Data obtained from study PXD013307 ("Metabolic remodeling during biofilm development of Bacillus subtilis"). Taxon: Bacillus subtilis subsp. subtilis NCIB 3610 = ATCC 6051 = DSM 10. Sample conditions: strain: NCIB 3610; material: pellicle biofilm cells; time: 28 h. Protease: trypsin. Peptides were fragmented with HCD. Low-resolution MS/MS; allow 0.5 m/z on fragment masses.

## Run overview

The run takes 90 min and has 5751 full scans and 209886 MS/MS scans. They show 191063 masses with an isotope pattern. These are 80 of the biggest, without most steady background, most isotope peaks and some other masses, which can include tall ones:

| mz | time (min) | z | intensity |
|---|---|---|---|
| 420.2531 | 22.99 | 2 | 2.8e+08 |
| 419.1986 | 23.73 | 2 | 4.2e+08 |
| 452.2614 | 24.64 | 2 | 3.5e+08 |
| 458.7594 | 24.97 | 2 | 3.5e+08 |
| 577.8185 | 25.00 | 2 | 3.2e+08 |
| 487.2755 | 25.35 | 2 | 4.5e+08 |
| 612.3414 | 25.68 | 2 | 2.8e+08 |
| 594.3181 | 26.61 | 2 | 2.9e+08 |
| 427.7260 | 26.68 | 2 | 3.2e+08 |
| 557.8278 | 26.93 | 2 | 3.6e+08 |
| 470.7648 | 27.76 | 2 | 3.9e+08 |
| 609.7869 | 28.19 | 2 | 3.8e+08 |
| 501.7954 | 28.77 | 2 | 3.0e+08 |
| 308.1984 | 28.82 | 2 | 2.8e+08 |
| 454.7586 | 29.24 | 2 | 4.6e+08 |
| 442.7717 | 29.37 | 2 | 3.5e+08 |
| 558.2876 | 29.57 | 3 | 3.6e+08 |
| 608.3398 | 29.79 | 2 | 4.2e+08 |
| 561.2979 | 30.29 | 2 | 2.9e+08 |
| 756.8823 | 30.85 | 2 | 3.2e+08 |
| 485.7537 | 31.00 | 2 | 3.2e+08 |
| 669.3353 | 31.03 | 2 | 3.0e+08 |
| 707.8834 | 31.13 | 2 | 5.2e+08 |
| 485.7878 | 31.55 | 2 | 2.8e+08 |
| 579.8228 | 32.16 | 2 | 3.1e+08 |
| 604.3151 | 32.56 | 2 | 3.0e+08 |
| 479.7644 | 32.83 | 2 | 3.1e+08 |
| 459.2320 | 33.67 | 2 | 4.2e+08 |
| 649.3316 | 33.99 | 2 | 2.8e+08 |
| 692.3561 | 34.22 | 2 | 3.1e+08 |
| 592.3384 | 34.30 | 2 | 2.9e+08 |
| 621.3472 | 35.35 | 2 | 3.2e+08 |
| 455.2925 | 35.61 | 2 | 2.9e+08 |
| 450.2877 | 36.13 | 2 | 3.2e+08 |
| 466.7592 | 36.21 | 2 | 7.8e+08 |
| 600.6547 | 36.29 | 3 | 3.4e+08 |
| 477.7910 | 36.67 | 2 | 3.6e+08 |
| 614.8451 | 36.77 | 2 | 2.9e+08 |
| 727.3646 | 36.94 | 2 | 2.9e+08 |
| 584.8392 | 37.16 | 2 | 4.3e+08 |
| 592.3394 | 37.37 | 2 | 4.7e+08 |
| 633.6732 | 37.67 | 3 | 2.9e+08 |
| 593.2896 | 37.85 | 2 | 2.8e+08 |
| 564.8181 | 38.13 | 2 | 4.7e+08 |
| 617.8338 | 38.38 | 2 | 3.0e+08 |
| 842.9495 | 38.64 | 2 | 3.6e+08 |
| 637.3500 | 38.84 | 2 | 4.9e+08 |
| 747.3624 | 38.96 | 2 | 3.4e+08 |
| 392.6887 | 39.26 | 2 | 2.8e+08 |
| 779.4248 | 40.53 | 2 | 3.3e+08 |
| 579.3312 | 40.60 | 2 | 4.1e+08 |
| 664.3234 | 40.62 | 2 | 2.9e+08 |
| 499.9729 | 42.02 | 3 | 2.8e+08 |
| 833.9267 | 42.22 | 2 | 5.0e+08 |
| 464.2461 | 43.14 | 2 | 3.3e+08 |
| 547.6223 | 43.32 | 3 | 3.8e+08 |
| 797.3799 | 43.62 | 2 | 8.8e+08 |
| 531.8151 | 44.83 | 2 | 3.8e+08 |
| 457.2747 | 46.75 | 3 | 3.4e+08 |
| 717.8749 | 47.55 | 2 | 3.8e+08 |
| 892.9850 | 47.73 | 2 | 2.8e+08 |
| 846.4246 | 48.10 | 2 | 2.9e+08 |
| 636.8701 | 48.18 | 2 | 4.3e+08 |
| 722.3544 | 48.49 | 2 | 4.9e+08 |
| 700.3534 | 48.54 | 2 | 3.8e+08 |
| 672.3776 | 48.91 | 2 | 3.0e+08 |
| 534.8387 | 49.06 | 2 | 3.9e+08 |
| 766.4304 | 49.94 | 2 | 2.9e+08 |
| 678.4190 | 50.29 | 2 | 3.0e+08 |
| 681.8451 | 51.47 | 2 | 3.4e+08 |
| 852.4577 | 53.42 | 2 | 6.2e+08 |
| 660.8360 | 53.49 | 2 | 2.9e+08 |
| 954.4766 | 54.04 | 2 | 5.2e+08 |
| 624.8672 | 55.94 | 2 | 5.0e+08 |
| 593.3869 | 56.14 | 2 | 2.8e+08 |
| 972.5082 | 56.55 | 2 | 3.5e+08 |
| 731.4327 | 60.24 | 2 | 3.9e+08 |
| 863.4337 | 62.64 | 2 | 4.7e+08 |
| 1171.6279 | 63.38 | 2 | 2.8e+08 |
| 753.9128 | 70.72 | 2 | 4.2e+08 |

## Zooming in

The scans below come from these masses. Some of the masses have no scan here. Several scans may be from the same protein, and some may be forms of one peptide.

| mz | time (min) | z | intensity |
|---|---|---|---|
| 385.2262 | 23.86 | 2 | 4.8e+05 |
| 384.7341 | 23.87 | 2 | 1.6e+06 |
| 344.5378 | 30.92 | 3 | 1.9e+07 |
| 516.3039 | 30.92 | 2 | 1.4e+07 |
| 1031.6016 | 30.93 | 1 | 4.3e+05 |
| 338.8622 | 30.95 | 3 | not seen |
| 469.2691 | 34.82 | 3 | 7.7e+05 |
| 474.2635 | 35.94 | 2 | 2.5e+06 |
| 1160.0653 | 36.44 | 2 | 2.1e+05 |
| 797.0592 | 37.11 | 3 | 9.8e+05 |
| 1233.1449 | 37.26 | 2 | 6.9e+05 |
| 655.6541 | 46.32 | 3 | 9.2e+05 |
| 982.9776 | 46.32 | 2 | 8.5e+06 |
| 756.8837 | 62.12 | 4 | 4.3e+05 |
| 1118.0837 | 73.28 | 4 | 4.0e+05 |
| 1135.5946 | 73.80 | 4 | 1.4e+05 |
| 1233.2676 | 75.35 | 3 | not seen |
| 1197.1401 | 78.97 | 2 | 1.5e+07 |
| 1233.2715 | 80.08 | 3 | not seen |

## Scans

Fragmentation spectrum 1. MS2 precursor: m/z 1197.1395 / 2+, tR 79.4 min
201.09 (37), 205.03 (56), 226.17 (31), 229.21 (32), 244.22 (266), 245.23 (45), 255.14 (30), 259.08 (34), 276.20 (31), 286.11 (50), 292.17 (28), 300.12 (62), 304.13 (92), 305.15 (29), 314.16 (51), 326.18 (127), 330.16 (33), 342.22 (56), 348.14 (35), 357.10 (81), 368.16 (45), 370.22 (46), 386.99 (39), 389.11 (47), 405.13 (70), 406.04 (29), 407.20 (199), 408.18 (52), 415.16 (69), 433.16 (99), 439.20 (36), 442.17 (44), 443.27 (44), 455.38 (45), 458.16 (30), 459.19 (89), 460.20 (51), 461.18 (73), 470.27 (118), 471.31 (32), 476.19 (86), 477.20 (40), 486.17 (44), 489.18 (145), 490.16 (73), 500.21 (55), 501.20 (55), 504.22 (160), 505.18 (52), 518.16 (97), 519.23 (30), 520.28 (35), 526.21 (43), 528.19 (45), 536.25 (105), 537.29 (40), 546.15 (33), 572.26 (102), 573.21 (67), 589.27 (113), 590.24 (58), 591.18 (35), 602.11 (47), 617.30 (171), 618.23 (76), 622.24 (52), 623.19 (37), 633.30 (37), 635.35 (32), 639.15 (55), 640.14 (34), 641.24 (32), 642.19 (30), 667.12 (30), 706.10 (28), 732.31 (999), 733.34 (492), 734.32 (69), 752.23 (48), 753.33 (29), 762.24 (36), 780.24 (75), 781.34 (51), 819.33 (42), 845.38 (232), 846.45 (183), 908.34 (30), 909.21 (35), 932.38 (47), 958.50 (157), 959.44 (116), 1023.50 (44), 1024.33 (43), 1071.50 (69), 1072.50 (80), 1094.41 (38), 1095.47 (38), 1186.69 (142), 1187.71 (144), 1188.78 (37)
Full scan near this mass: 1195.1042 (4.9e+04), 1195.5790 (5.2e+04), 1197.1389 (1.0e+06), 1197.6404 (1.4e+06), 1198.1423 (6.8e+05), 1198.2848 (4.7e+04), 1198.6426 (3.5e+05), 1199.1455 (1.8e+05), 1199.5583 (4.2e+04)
Putative IDs:
- FGVEALYQDALDILLPVEYPK (confidence 0.99)
Matched peaks: y2 = 244.22, y3 = 407.20, y4 = 536.25, y5 = 635.35, y6 = 732.31, y7 = 845.38, y8 = 958.50, y10 = 1186.69, b2 = 205.03, b3 = 304.13, b4 = 433.16, b5 = 504.22, b6 = 617.30, b8 = 908.34, b9 = 1023.50, b10 = 1094.41, y2-H2O = 226.17, y4-H2O = 518.16, b3-H2O = 286.11, b4-H2O = 415.16, b5-H2O = 486.17, a3 = 276.20, a4 = 405.13, a5 = 476.19, a6 = 589.27, y3 iso1 = 408.18, b5 iso1 = 505.18, y4 iso1 = 537.29, y6 iso1 = 733.34, y8 iso1 = 959.44

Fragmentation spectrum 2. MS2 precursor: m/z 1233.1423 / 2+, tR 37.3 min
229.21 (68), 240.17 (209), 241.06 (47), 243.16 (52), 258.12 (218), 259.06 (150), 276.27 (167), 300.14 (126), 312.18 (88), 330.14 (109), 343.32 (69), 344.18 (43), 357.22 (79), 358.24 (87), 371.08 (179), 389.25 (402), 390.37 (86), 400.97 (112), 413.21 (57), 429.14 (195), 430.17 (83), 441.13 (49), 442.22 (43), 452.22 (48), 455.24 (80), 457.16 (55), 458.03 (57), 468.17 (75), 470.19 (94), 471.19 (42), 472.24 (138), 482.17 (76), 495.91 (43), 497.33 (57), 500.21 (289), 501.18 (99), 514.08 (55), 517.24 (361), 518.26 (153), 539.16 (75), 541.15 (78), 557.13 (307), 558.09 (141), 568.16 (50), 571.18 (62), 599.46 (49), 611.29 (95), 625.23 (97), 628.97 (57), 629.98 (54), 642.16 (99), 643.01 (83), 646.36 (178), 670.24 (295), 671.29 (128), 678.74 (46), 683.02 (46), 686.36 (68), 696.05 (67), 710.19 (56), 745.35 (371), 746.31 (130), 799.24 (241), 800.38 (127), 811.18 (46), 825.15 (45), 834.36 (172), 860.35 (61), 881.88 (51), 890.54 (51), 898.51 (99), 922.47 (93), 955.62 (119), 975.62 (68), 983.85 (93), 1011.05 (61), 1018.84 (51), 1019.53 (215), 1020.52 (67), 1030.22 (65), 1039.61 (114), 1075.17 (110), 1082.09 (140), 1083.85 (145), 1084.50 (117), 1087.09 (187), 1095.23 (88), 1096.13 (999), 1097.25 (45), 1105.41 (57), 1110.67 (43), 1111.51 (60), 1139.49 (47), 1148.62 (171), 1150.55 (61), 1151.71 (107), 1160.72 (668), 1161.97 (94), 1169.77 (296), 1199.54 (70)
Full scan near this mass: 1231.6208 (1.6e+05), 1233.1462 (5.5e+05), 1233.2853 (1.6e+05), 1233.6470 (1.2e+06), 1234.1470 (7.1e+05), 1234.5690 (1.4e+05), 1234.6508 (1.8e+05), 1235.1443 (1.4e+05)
Putative IDs:
- AVEEAGIEPVDRPEIDVEKIEK (confidence 0.99)
Matched peaks: y2 = 276.27, y3 = 389.25, y4 = 517.24, y5 = 646.36, y6 = 745.35, y7 = 860.35, y10 = 1199.54, y15++ = 898.51, b3 = 300.14, b4 = 429.14, b5 = 500.21, b6 = 557.13, b7 = 670.24, b8 = 799.24, y2-H2O = 258.12, y3-H2O = 371.08, y9-H2O = 1084.50, b5-H2O = 482.17, b6-H2O = 539.16, a5 = 472.24, a7 = 642.16, y3 iso1 = 390.37, b5 iso1 = 501.18, y4 iso1 = 518.26, b6 iso1 = 558.09, b7 iso1 = 671.29, y6 iso1 = 746.31, b8 iso1 = 800.38

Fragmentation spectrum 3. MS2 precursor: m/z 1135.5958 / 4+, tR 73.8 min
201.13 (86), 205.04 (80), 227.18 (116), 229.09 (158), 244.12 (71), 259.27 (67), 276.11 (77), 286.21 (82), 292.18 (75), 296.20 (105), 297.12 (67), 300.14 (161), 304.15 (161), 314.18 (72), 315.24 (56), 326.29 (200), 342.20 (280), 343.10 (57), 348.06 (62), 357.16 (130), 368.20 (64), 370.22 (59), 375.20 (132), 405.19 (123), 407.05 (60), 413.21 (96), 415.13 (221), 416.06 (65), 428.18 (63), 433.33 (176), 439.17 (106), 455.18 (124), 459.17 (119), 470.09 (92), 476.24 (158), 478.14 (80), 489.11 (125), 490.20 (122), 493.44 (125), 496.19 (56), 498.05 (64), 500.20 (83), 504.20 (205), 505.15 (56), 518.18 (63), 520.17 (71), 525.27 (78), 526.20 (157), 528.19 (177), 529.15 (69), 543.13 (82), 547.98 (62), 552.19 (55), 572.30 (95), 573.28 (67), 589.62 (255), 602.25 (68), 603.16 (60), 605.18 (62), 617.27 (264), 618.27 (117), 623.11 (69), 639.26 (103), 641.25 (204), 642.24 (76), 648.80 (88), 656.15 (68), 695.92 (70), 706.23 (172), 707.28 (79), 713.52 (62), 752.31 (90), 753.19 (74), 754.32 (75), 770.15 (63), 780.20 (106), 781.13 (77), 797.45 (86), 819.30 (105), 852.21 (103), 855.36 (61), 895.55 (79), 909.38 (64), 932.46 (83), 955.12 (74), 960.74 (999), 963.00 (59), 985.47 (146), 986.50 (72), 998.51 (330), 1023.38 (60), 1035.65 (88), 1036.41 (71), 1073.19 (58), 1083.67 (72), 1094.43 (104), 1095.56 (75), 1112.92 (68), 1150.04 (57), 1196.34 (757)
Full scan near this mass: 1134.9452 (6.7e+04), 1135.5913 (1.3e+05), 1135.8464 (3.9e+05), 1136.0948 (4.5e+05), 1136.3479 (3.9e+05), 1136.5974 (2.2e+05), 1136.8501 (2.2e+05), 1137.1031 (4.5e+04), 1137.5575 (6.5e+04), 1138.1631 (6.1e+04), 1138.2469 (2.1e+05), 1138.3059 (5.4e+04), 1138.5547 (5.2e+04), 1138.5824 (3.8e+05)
Relative to scan 1, this peptide measures about 2146.09 Da heavier. Recurring here: that scan's b2, b3, b5, b6, b9 and b10.
Putative IDs:
- FGVEALYQDALDILLPVEYPK(+70.04)AVEEAGIEPVDRPEIDVEK (confidence 0.65)
Matched peaks: y3 = 375.20, y4 = 490.20, y8 = 985.47, y8++ = 493.44, y11++ = 648.80, y27+++ = 1035.65, b2 = 205.04, b3 = 304.15, b5 = 504.20, b6 = 617.27, b9 = 1023.38, b10 = 1094.43, y3-H2O = 357.16, b3-H2O = 286.21, a4 = 405.19, a5 = 476.24, b4-H2O or y7++ = 415.13, b5 iso1 = 505.15, b6 iso1 = 618.27, y8 iso1 = 986.50, b10 iso1 = 1095.56

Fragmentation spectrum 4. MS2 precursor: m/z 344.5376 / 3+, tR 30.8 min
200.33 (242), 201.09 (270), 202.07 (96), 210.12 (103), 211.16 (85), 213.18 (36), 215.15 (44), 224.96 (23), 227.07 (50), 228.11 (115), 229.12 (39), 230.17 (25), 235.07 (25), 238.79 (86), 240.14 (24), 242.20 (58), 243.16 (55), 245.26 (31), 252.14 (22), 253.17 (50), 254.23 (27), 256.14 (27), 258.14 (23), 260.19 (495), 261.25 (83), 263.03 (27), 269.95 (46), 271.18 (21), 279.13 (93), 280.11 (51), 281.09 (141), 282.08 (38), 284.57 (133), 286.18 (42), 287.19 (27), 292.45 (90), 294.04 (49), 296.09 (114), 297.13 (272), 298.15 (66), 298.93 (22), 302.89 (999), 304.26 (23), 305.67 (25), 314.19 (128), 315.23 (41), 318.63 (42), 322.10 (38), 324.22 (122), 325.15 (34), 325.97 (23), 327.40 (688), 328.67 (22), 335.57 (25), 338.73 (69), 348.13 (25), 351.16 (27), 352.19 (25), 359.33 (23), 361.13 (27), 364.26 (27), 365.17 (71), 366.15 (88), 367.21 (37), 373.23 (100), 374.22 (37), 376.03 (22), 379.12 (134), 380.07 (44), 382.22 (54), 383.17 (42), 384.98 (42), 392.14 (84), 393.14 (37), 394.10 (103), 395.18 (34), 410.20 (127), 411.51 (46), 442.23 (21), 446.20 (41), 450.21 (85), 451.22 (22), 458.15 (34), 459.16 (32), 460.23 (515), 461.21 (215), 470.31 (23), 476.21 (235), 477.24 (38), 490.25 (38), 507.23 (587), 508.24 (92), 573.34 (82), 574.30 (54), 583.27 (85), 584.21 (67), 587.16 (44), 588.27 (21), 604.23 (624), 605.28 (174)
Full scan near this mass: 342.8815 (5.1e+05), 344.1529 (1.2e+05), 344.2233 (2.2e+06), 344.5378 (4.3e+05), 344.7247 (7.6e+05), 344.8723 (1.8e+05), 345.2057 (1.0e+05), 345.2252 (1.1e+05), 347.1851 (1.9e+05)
Putative IDs:
- QVSIPGFRK (confidence 0.99)
Matched peaks: y3 = 450.21, y4 = 507.23, y5 = 604.23, b2 = 228.11, b2-H2O = 210.12, b3-H2O = 297.13, y5++ or y2 = 302.89, y3 iso1 = 451.22, y4 iso1 = 508.24, y5 iso1 = 605.28

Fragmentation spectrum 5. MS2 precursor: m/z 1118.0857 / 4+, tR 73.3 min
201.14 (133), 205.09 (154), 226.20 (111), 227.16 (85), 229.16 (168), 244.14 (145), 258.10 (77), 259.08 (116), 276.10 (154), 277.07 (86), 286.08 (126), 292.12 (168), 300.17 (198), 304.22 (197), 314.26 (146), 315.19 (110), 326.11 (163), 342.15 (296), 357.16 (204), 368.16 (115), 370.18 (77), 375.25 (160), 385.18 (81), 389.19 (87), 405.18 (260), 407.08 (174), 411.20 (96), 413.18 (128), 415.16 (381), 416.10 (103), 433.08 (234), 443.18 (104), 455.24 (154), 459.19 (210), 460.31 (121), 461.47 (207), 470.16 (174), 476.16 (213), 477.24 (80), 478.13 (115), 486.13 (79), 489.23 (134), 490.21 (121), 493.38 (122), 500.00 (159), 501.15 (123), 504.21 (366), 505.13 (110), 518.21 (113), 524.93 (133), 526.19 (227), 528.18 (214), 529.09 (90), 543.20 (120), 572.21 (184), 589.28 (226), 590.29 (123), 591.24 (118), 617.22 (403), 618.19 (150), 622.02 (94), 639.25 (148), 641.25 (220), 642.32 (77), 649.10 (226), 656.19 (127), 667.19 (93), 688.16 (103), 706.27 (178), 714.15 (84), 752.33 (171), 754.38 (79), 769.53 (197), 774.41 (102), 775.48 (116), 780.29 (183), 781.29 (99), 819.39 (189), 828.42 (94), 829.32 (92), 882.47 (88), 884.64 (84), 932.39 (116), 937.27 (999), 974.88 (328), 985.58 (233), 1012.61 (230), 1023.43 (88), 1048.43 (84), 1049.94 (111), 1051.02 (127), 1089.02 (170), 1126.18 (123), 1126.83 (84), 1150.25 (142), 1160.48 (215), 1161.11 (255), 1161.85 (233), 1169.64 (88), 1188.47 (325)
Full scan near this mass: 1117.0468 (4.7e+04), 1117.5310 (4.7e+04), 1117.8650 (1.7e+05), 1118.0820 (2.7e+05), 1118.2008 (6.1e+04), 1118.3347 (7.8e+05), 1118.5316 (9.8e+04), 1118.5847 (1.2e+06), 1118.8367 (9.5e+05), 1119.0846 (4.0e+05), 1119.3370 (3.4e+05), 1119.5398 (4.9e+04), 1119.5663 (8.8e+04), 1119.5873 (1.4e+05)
Relative to scan 1, this peptide measures about 2076.05 Da heavier. The peaks in common include scan 1's b2, b3, b4, b5, b6 and b9.
Putative IDs:
- FGVEALYQDALDILLPVEYPKAVEEAGIEPVDRPEIDVEK (confidence 0.99)
Matched peaks: y2 = 276.10, y3 = 375.25, y8 = 985.58, y21++ = 1160.48, y25+++ = 937.27, y26+++ = 974.88, b2 = 205.09, b3 = 304.22, b4 = 433.08, b5 = 504.21, b6 = 617.22, b7 = 780.29, b9 = 1023.43, b21++ = 1188.47, y2-H2O = 258.10, b3-H2O = 286.08, b5-H2O = 486.13, b4-H2O or y7++ = 415.16, b5 iso1 = 505.13, b6 iso1 = 618.19, b7 iso1 = 781.29

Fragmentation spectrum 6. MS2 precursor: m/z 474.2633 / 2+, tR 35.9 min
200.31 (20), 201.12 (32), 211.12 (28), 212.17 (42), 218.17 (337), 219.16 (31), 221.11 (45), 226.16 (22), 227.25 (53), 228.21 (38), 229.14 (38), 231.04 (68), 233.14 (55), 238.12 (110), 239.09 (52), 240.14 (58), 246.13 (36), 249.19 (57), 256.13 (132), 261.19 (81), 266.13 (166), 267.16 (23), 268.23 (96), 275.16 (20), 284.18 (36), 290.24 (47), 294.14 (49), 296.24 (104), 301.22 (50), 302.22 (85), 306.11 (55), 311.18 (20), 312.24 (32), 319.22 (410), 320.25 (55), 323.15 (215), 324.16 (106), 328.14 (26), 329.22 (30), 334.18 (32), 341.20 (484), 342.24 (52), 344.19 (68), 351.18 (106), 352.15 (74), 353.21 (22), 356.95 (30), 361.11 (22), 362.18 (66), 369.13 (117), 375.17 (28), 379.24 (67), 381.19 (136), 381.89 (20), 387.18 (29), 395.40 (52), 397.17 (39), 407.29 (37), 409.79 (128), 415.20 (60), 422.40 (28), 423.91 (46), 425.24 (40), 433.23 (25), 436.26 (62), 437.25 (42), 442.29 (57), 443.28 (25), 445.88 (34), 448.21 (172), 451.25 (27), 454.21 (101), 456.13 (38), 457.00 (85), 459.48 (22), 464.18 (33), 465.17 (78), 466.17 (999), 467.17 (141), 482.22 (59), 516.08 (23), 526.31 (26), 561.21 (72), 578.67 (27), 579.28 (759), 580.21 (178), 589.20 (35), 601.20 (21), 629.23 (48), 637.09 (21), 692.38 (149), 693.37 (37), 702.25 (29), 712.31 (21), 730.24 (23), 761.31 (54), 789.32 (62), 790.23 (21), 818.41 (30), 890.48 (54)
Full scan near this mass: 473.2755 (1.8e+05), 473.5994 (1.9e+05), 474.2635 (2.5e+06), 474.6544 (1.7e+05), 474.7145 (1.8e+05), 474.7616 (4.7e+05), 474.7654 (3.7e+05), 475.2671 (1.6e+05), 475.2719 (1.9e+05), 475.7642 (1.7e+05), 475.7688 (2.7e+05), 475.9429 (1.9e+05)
Putative IDs:
- GES(-18.01)LIFTAK (confidence 0.85)
Matched peaks: y2 = 218.17, y3 = 319.22, y4 = 466.17, y5 = 579.28, y6 = 692.38, y7++ = 381.19, y8 = 890.48, b3 = 256.13, b4 = 369.13, b5 = 482.22, b6 = 629.23, b7 = 730.24, y3-NH3 = 302.22, y4-H2O = 448.21, b3-H2O = 238.12, b4-H2O = 351.18, b5-H2O = 464.18, b7-H2O = 712.31, a5 = 454.21, y4 iso1 = 467.17, y5 iso1 = 580.21, y6 iso1 = 693.37

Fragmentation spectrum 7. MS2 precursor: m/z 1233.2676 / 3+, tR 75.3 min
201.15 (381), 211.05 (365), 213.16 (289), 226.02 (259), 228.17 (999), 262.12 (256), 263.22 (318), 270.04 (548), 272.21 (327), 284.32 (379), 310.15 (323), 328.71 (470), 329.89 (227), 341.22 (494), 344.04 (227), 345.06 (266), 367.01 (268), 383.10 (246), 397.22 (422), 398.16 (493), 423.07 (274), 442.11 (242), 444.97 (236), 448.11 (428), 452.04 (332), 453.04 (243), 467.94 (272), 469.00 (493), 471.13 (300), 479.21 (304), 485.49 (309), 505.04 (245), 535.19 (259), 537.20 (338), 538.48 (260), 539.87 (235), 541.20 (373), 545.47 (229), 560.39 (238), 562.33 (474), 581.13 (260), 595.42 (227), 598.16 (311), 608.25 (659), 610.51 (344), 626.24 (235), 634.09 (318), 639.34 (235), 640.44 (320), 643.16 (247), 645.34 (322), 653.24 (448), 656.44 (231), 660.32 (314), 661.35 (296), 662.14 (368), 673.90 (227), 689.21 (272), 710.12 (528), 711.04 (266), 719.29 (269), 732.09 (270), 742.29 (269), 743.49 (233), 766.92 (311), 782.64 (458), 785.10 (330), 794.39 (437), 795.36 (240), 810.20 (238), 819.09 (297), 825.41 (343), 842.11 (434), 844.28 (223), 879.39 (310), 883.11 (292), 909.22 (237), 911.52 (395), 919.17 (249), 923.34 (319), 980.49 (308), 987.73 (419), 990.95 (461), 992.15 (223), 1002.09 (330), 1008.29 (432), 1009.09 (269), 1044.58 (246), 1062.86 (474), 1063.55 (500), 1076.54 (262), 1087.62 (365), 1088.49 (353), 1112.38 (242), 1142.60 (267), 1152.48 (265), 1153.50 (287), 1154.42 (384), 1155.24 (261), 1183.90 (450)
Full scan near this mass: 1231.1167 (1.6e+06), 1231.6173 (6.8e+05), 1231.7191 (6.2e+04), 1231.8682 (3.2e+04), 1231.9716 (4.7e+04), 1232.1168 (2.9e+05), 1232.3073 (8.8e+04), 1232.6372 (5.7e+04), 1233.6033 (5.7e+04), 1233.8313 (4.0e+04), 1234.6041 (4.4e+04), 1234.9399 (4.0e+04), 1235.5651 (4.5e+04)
Putative IDs:
- QAELVVKEEGAVEEGNTVVLDFEGFVDGEAFEGGK (confidence 0.90)
Matched peaks: y5 = 537.20, y6 = 608.25, y8 = 794.39, y9 = 909.22, y10 = 1008.29, b4 = 442.11, b5 = 541.20, b11 = 1154.42, y7-H2O = 719.29, y8 iso1 = 795.36, y10 iso1 = 1009.09

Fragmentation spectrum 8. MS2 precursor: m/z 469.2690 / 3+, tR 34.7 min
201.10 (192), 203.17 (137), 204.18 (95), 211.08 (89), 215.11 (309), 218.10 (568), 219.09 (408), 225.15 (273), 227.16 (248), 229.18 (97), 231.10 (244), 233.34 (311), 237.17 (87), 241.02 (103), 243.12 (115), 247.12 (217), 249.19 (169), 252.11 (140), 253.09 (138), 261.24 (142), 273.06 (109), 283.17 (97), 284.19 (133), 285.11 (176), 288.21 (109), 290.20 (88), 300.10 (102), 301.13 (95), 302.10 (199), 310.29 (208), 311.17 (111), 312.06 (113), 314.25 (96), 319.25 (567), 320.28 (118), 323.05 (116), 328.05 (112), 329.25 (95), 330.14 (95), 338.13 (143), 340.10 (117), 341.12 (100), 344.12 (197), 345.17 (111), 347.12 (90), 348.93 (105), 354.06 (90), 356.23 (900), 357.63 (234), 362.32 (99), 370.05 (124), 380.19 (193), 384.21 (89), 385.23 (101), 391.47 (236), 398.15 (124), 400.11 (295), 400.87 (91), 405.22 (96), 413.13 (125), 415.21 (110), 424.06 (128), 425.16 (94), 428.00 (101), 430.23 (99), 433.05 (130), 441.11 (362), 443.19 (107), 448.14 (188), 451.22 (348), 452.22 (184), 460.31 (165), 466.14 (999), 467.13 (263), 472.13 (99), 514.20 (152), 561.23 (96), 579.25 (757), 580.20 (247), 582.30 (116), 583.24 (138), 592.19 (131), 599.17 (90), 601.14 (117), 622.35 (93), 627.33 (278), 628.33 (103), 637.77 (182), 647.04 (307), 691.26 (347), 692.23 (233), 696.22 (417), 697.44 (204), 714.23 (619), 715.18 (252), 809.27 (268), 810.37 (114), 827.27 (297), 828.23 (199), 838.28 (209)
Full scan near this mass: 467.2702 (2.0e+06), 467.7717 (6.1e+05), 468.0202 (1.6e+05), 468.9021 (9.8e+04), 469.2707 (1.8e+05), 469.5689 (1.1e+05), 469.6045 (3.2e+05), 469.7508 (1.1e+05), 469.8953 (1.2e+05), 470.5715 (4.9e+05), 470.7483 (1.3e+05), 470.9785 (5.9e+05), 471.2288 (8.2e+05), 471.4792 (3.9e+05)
Relative to scan 6, the neutral mass is about 458.27 Da heavier. Shared peaks include scan 6's y2, y3, y4 and y5. Moved by the same mass: scan 6's b3 to 714.23 (b6 here), b4 to 827.27 (b7 here).
Putative IDs:
- IEK(+70.04)GESLIFTAK (confidence 0.85)
Matched peaks: y2 = 218.10, y3 = 319.25, y4 = 466.14, y5 = 579.25, y10++ = 582.30, y11++ = 647.04, b2 = 243.12, b3 = 441.11, b5 = 627.33, b6 = 714.23, b6++ = 357.63, b7 = 827.27, a2 = 215.11, y4 iso1 = 467.13, y5 iso1 = 580.20, b5 iso1 = 628.33, b6 iso1 = 715.18, b7 iso1 = 828.23

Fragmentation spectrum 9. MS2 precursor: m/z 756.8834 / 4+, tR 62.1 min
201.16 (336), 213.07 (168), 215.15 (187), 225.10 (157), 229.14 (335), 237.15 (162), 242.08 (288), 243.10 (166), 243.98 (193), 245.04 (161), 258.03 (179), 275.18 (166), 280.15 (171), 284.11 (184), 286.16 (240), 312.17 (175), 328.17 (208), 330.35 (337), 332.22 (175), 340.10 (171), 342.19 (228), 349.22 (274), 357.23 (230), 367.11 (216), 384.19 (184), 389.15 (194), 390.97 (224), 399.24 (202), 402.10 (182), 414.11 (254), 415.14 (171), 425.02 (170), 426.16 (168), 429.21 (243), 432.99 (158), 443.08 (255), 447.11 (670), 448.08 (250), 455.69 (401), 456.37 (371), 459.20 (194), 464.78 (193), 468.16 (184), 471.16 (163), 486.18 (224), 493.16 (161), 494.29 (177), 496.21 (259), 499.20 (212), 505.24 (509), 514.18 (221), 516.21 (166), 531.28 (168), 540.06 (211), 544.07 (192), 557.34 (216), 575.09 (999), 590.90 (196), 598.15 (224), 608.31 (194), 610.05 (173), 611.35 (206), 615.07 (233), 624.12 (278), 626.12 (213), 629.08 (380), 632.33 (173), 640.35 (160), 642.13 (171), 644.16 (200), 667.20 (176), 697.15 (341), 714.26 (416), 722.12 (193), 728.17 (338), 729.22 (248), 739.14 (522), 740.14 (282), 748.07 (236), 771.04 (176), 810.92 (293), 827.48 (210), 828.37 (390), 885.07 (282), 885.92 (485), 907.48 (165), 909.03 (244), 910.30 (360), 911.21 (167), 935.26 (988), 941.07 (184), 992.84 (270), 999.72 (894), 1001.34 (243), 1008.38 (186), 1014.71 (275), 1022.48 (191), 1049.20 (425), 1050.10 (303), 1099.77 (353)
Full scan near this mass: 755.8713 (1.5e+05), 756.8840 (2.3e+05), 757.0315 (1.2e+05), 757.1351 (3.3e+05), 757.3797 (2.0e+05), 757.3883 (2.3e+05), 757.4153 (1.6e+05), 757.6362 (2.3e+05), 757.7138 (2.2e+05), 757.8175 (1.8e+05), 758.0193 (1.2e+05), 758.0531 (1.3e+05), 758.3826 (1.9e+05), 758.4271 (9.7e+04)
Putative IDs:
- QEGNEGVLTVEVDAETFK(+70.04)TALDDAFKK (confidence 0.70)
Matched peaks: y2 = 275.18, y4 = 493.16, y5 = 608.31, y8 = 907.48, y12++ = 728.17, y14++ = 828.37, y15++ = 885.92, y16++ = 935.26, y17++ = 999.72, y18++ = 1049.20, y19++ = 1099.77, b2 = 258.03, b4 = 429.21, b7 = 714.26, b17++ = 910.30

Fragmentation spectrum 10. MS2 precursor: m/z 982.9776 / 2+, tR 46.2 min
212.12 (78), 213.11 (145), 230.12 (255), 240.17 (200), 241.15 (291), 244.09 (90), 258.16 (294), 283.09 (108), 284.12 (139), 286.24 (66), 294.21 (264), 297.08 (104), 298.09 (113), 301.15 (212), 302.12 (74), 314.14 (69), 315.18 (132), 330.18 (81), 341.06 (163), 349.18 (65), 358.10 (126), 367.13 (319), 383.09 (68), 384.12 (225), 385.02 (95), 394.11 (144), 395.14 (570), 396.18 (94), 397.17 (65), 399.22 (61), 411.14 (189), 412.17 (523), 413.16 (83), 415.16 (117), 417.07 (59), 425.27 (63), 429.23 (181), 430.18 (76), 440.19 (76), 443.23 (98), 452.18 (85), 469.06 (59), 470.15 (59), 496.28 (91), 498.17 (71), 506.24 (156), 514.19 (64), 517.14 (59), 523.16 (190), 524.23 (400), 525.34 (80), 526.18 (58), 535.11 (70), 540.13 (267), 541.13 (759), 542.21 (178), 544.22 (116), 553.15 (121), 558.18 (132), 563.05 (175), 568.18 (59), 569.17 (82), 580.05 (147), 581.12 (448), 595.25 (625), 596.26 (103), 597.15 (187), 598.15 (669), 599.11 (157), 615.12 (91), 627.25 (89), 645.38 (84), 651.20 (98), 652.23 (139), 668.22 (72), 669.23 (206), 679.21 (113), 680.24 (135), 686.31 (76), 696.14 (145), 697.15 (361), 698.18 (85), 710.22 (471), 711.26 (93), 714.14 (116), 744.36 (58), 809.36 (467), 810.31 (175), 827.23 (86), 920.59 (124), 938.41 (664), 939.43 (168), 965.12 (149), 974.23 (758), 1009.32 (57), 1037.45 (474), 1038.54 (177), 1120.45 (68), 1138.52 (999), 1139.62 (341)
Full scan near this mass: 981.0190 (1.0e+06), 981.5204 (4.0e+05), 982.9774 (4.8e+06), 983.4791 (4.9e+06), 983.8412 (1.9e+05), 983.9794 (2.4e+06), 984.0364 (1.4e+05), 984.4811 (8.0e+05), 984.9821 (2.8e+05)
Putative IDs:
- QEGNEGVLTVEVDAETFK (confidence 0.99)
Matched peaks: y2 = 294.21, y3 = 395.14, y4 = 524.23, y5 = 595.25, y6 = 710.22, y7 = 809.36, y8 = 938.41, y9 = 1037.45, y10 = 1138.52, b2 = 258.16, b3 = 315.18, b4 = 429.23, b5 = 558.18, b6 = 615.12, b7 = 714.14, b8 = 827.23, y4-H2O = 506.24, y10-H2O = 1120.45, b3-H2O = 297.08, b3-NH3 = 298.09, b4-H2O = 411.14, b4-NH3 = 412.17, b5-H2O = 540.13, b5-NH3 = 541.13, b6-H2O = 597.15, b6-NH3 = 598.15, b7-NH3 = 697.15, b10-H2O = 1009.32, a2 = 230.12, a7 = 686.31, prec-H2O++ = 974.23, y3 iso1 = 396.18, b4-NH3 iso1 = 413.16, y4 iso1 = 525.34, b5-NH3 iso1 = 542.21, y5 iso1 = 596.26, b6-NH3 iso1 = 599.11, b7-NH3 iso1 = 698.18, y6 iso1 = 711.26, y8 iso1 = 939.43, y9 iso1 = 1038.54, y10 iso1 = 1139.62

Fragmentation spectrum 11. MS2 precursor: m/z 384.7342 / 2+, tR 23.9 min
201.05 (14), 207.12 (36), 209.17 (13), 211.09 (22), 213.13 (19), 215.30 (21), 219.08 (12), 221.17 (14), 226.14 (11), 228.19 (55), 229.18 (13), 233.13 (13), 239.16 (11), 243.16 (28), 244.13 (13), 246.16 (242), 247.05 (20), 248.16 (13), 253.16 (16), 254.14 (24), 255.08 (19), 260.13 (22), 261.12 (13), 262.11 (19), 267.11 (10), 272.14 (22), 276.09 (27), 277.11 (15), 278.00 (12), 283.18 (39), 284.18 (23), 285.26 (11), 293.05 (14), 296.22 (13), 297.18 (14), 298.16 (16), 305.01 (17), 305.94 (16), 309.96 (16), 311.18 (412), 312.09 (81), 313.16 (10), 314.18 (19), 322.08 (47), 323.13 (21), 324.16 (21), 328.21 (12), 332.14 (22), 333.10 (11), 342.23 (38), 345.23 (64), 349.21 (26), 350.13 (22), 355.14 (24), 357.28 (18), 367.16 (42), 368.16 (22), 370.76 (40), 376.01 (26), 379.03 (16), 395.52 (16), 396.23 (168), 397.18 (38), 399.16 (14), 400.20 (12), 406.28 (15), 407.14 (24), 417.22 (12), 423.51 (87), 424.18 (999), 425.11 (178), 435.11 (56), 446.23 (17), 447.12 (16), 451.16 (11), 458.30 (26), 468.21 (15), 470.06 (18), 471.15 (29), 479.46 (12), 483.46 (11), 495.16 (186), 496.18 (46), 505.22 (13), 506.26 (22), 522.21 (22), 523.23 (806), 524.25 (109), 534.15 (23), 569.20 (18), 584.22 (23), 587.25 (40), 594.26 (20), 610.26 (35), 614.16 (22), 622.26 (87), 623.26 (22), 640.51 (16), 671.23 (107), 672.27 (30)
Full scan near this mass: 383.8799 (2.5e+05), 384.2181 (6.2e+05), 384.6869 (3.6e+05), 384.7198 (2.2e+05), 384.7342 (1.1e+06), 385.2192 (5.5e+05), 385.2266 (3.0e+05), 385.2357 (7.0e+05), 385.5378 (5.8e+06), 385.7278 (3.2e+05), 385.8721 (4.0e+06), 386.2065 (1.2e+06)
Putative IDs:
- QAE(-18.01)LVVK (confidence 0.75)
Matched peaks: y2 = 246.16, y3 = 345.23, y4 = 458.30, b3 = 311.18, b4 = 424.18, b5 = 523.23, b6 = 622.26, y2-H2O = 228.19, b4-NH3 = 407.14, b5-NH3 = 506.26, a3 = 283.18, a4 = 396.23, b4 iso1 = 425.11, b5 iso1 = 524.25

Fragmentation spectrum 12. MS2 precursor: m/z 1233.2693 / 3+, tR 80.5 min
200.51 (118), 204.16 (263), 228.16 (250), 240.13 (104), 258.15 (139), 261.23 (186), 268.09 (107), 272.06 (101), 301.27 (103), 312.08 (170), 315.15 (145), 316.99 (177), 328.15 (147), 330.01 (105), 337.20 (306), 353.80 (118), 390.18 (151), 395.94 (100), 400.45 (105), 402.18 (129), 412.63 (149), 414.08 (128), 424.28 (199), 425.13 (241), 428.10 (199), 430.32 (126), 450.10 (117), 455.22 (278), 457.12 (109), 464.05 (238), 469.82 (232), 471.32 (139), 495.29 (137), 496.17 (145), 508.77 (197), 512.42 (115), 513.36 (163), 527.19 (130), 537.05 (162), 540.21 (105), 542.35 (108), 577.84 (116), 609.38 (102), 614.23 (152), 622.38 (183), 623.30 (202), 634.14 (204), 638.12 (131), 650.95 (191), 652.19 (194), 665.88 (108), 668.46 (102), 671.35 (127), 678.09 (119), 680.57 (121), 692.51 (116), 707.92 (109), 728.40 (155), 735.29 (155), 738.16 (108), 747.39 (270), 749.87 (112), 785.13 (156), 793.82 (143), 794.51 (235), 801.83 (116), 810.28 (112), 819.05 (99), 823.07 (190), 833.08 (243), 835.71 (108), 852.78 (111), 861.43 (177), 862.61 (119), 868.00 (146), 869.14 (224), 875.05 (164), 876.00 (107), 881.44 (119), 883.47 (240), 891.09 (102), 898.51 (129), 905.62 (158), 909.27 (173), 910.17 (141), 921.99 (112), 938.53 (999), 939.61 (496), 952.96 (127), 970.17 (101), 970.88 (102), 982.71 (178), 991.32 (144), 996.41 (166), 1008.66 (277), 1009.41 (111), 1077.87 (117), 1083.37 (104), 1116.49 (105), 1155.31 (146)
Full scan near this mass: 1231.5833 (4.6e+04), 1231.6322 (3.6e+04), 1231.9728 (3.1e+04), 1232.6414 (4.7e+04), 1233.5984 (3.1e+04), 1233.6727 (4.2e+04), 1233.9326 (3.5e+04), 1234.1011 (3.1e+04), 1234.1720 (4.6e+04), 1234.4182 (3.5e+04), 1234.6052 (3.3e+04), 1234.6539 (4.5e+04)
Putative IDs:
- QAELVVKEEGAVEEGNTVVLDFEGFVDGEAFEGGK (confidence 0.90)
Matched peaks: y2 = 204.16, y3 = 261.23, y4 = 390.18, y8 = 794.51, b15++ = 785.13, b4-H2O = 424.28, a3 = 301.27

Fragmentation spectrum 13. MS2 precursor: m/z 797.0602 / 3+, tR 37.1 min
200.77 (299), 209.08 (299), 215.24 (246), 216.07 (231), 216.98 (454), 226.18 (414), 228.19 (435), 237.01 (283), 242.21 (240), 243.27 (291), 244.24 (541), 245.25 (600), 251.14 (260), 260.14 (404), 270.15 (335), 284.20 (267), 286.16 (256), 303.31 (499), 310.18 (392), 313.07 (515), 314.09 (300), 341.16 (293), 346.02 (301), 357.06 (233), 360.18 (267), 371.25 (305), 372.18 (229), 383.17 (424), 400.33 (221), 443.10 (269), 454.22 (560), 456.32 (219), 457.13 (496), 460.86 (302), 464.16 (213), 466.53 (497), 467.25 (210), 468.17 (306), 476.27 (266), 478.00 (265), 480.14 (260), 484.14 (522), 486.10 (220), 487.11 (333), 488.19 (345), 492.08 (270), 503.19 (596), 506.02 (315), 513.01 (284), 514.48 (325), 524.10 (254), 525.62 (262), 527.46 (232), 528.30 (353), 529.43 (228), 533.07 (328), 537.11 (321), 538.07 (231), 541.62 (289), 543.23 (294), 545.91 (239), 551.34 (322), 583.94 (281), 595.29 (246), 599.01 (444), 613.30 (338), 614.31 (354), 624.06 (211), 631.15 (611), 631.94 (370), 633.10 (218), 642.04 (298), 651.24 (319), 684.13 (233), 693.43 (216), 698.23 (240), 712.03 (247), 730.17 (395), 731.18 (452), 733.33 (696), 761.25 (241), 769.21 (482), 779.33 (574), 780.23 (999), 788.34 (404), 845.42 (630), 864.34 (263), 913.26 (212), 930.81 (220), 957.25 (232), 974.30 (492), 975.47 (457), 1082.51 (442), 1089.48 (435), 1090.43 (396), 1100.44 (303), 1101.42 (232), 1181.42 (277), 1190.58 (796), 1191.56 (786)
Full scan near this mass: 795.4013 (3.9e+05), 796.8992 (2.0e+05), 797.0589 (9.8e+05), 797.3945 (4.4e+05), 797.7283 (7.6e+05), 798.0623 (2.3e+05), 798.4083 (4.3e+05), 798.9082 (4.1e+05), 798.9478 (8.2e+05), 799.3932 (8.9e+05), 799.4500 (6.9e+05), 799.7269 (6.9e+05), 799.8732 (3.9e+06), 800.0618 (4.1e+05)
Putative IDs:
- GLGIEK(+70.04)DDTTVTDEDVQNELK (confidence 0.85)
Matched peaks: y2 = 260.14, y4 = 503.19, y5 = 631.15, y6 = 730.17, y7 = 845.42, y8 = 974.30, y9 = 1089.48, y10 = 1190.58, b3 = 228.19, b4 = 341.16, b10 = 1100.44, y2-H2O = 242.21, b12-H2O++ = 642.04, b10 iso1 = 1101.42

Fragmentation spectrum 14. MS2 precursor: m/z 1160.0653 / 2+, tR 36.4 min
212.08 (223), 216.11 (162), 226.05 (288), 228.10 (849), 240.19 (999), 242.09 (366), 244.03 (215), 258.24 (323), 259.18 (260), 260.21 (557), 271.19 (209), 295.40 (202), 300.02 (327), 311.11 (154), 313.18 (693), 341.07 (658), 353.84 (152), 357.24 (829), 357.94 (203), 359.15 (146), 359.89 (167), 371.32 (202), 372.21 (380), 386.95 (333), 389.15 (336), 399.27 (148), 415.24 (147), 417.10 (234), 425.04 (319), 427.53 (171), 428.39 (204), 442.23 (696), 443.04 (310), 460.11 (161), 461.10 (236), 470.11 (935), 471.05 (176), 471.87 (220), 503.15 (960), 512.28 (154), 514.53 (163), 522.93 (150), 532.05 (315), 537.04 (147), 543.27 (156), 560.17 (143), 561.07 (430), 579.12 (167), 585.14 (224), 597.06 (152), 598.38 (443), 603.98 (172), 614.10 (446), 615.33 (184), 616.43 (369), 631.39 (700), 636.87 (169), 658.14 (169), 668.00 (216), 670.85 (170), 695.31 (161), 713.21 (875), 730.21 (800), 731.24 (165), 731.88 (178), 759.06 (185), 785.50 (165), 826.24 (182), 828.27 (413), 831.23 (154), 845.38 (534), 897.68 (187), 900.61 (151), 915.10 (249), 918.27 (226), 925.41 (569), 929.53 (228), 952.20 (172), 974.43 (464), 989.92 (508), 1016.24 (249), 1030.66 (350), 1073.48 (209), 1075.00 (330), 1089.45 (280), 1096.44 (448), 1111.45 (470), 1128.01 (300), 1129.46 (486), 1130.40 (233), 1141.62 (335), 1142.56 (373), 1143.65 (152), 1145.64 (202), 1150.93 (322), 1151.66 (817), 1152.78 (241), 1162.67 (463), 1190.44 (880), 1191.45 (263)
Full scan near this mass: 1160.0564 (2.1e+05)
Relative to scan 13, the neutral mass is about 70.04 Da lighter. The peaks in common include that scan's y2, y4, y5, y6, y7, y8, y9 and y10.
Putative IDs:
- GLGIEKDDTTVTDEDVQNELK (confidence 0.99)
Matched peaks: y2 = 260.21, y3 = 389.15, y4 = 503.15, y5 = 631.39, y6 = 730.21, y7 = 845.38, y8 = 974.43, y9 = 1089.45, y10 = 1190.44, y16++ = 925.41, y17++ = 989.92, y19++ = 1075.00, b3 = 228.10, b4 = 341.07, b5 = 470.11, b6 = 598.38, b7 = 713.21, b8 = 828.27, b9 = 929.53, b11 = 1129.46, y2-H2O = 242.09, b7-H2O = 695.31, prec-H2O++ = 1150.93, b5 iso1 = 471.05, y6 iso1 = 731.24, b11 iso1 = 1130.40, y10 iso1 = 1191.45

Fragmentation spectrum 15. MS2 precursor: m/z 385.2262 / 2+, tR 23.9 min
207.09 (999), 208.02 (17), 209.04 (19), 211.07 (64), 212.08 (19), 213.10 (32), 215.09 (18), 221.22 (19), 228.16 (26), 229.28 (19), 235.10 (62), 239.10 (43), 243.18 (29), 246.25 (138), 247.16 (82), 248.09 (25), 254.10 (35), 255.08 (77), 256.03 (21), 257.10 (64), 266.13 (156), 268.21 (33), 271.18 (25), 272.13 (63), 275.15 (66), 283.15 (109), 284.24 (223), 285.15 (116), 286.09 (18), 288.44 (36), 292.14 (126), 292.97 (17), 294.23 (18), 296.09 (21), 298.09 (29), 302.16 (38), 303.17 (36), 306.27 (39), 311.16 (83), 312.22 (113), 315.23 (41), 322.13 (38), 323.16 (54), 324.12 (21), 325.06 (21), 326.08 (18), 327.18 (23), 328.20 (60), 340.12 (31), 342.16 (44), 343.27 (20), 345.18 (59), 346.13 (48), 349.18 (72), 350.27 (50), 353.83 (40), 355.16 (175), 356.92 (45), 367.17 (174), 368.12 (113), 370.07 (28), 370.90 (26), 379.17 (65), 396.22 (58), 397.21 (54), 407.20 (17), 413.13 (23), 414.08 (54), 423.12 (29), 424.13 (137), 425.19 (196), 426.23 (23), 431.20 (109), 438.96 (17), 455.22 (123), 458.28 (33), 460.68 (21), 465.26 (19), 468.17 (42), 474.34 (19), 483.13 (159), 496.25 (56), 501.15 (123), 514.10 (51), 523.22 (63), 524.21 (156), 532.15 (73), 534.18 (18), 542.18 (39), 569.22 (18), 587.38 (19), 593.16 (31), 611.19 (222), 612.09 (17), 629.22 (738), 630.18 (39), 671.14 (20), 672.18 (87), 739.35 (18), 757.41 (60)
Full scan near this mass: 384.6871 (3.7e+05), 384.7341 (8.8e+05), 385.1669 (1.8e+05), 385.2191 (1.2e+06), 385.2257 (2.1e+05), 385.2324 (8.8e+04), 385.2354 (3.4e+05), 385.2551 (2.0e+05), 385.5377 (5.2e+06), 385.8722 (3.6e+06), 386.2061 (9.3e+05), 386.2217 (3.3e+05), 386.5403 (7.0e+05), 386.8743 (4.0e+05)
Putative IDs:
- (-17.03)-QAELVVK (confidence 0.90)
Matched peaks: y2 = 246.25, y3 = 345.18, y4 = 458.28, b3 = 312.22, b4 = 425.19, b5 = 524.21, a3 = 284.24, b4 iso1 = 426.23

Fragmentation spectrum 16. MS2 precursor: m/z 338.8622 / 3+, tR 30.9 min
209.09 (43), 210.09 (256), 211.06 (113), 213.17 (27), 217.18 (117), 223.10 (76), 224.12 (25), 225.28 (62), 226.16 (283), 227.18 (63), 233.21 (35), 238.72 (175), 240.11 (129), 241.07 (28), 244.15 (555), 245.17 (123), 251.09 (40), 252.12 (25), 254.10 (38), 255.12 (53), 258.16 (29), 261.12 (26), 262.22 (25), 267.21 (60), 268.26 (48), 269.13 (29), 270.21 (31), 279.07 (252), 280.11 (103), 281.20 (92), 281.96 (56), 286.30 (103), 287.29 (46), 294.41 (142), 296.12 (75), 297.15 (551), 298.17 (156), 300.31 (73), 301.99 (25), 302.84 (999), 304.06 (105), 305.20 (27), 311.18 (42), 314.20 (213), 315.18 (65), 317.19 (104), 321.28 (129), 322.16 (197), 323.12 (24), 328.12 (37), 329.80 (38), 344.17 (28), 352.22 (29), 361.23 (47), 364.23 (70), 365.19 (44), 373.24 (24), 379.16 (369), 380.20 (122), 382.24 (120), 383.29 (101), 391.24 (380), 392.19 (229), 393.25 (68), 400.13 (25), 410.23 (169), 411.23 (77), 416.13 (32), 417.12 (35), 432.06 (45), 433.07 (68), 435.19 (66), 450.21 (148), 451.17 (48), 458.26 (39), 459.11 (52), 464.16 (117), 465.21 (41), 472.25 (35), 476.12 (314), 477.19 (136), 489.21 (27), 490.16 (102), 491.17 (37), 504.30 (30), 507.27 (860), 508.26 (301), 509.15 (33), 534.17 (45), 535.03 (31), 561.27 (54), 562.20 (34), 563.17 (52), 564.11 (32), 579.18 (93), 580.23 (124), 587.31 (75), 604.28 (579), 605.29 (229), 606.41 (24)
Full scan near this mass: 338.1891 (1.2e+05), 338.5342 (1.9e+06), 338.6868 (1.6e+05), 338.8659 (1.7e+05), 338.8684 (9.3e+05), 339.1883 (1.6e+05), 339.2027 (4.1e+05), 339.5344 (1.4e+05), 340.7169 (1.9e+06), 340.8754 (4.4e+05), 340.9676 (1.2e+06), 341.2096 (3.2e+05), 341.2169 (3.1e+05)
Relative to scan 4, this peptide measures about 17.03 Da lighter. Recurring here: scan 4's y3, y4 and y5.
Putative IDs:
- (-17.03)-QVSIPGFRK (confidence 0.99)
Matched peaks: y3 = 450.21, y4 = 507.27, y5 = 604.28, y5++ = 302.84, y3 iso1 = 451.17, y5 iso1 = 605.29

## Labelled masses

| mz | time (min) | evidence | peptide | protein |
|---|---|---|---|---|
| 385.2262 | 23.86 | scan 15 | (-17.03)-QAELVVK | tig |
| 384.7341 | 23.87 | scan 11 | QAE(-18.01)LVVK (uncertain) | tig, if the peptide is right |
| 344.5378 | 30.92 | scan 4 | QVSIPGFRK | tig |
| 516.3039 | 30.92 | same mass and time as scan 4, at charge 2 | QVSIPGFRK | tig |
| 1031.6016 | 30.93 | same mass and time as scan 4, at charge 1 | QVSIPGFRK | tig |
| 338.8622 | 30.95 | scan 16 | (-17.03)-QVSIPGFRK | tig |
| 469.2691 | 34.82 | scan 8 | IEK(+70.04)GESLIFTAK | tig |
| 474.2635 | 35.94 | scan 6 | GES(-18.01)LIFTAK | tig |
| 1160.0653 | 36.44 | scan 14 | GLGIEKDDTTVTDEDVQNELK | tig |
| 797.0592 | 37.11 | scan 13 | GLGIEK(+70.04)DDTTVTDEDVQNELK | tig |
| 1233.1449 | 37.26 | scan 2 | AVEEAGIEPVDRPEIDVEKIEK | tig |
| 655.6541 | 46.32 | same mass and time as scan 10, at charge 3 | QEGNEGVLTVEVDAETFK | tig |
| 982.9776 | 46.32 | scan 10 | QEGNEGVLTVEVDAETFK | tig |
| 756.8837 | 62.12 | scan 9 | QEGNEGVLTVEVDAETFK(+70.04)TALDDAFKK (uncertain) | tig, if the peptide is right |
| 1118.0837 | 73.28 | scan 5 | FGVEALYQDALDILLPVEYPKAVEEAGIEPVDRPEIDVEK | tig |
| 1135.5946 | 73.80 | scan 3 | FGVEALYQDALDILLPVEYPK(+70.04)AVEEAGIEPVDRPEIDVEK (uncertain) | tig, if the peptide is right |
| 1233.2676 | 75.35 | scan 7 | QAELVVKEEGAVEEGNTVVLDFEGFVDGEAFEGGK | tig |
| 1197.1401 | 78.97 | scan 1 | FGVEALYQDALDILLPVEYPK | tig |
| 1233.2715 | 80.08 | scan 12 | QAELVVKEEGAVEEGNTVVLDFEGFVDGEAFEGGK | tig |

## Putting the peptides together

- Scans 1, 2, 4, 5, 6, 7, 8, 10, 12, 13, 14, 15 and 16: 10 peptides of Trigger factor (tig, P80698). These scans cover residues 8-25, 38-46, 58-109, 123-143 and 149-183 of its 424 residues. Scans 3, 9 and 11 may belong here too.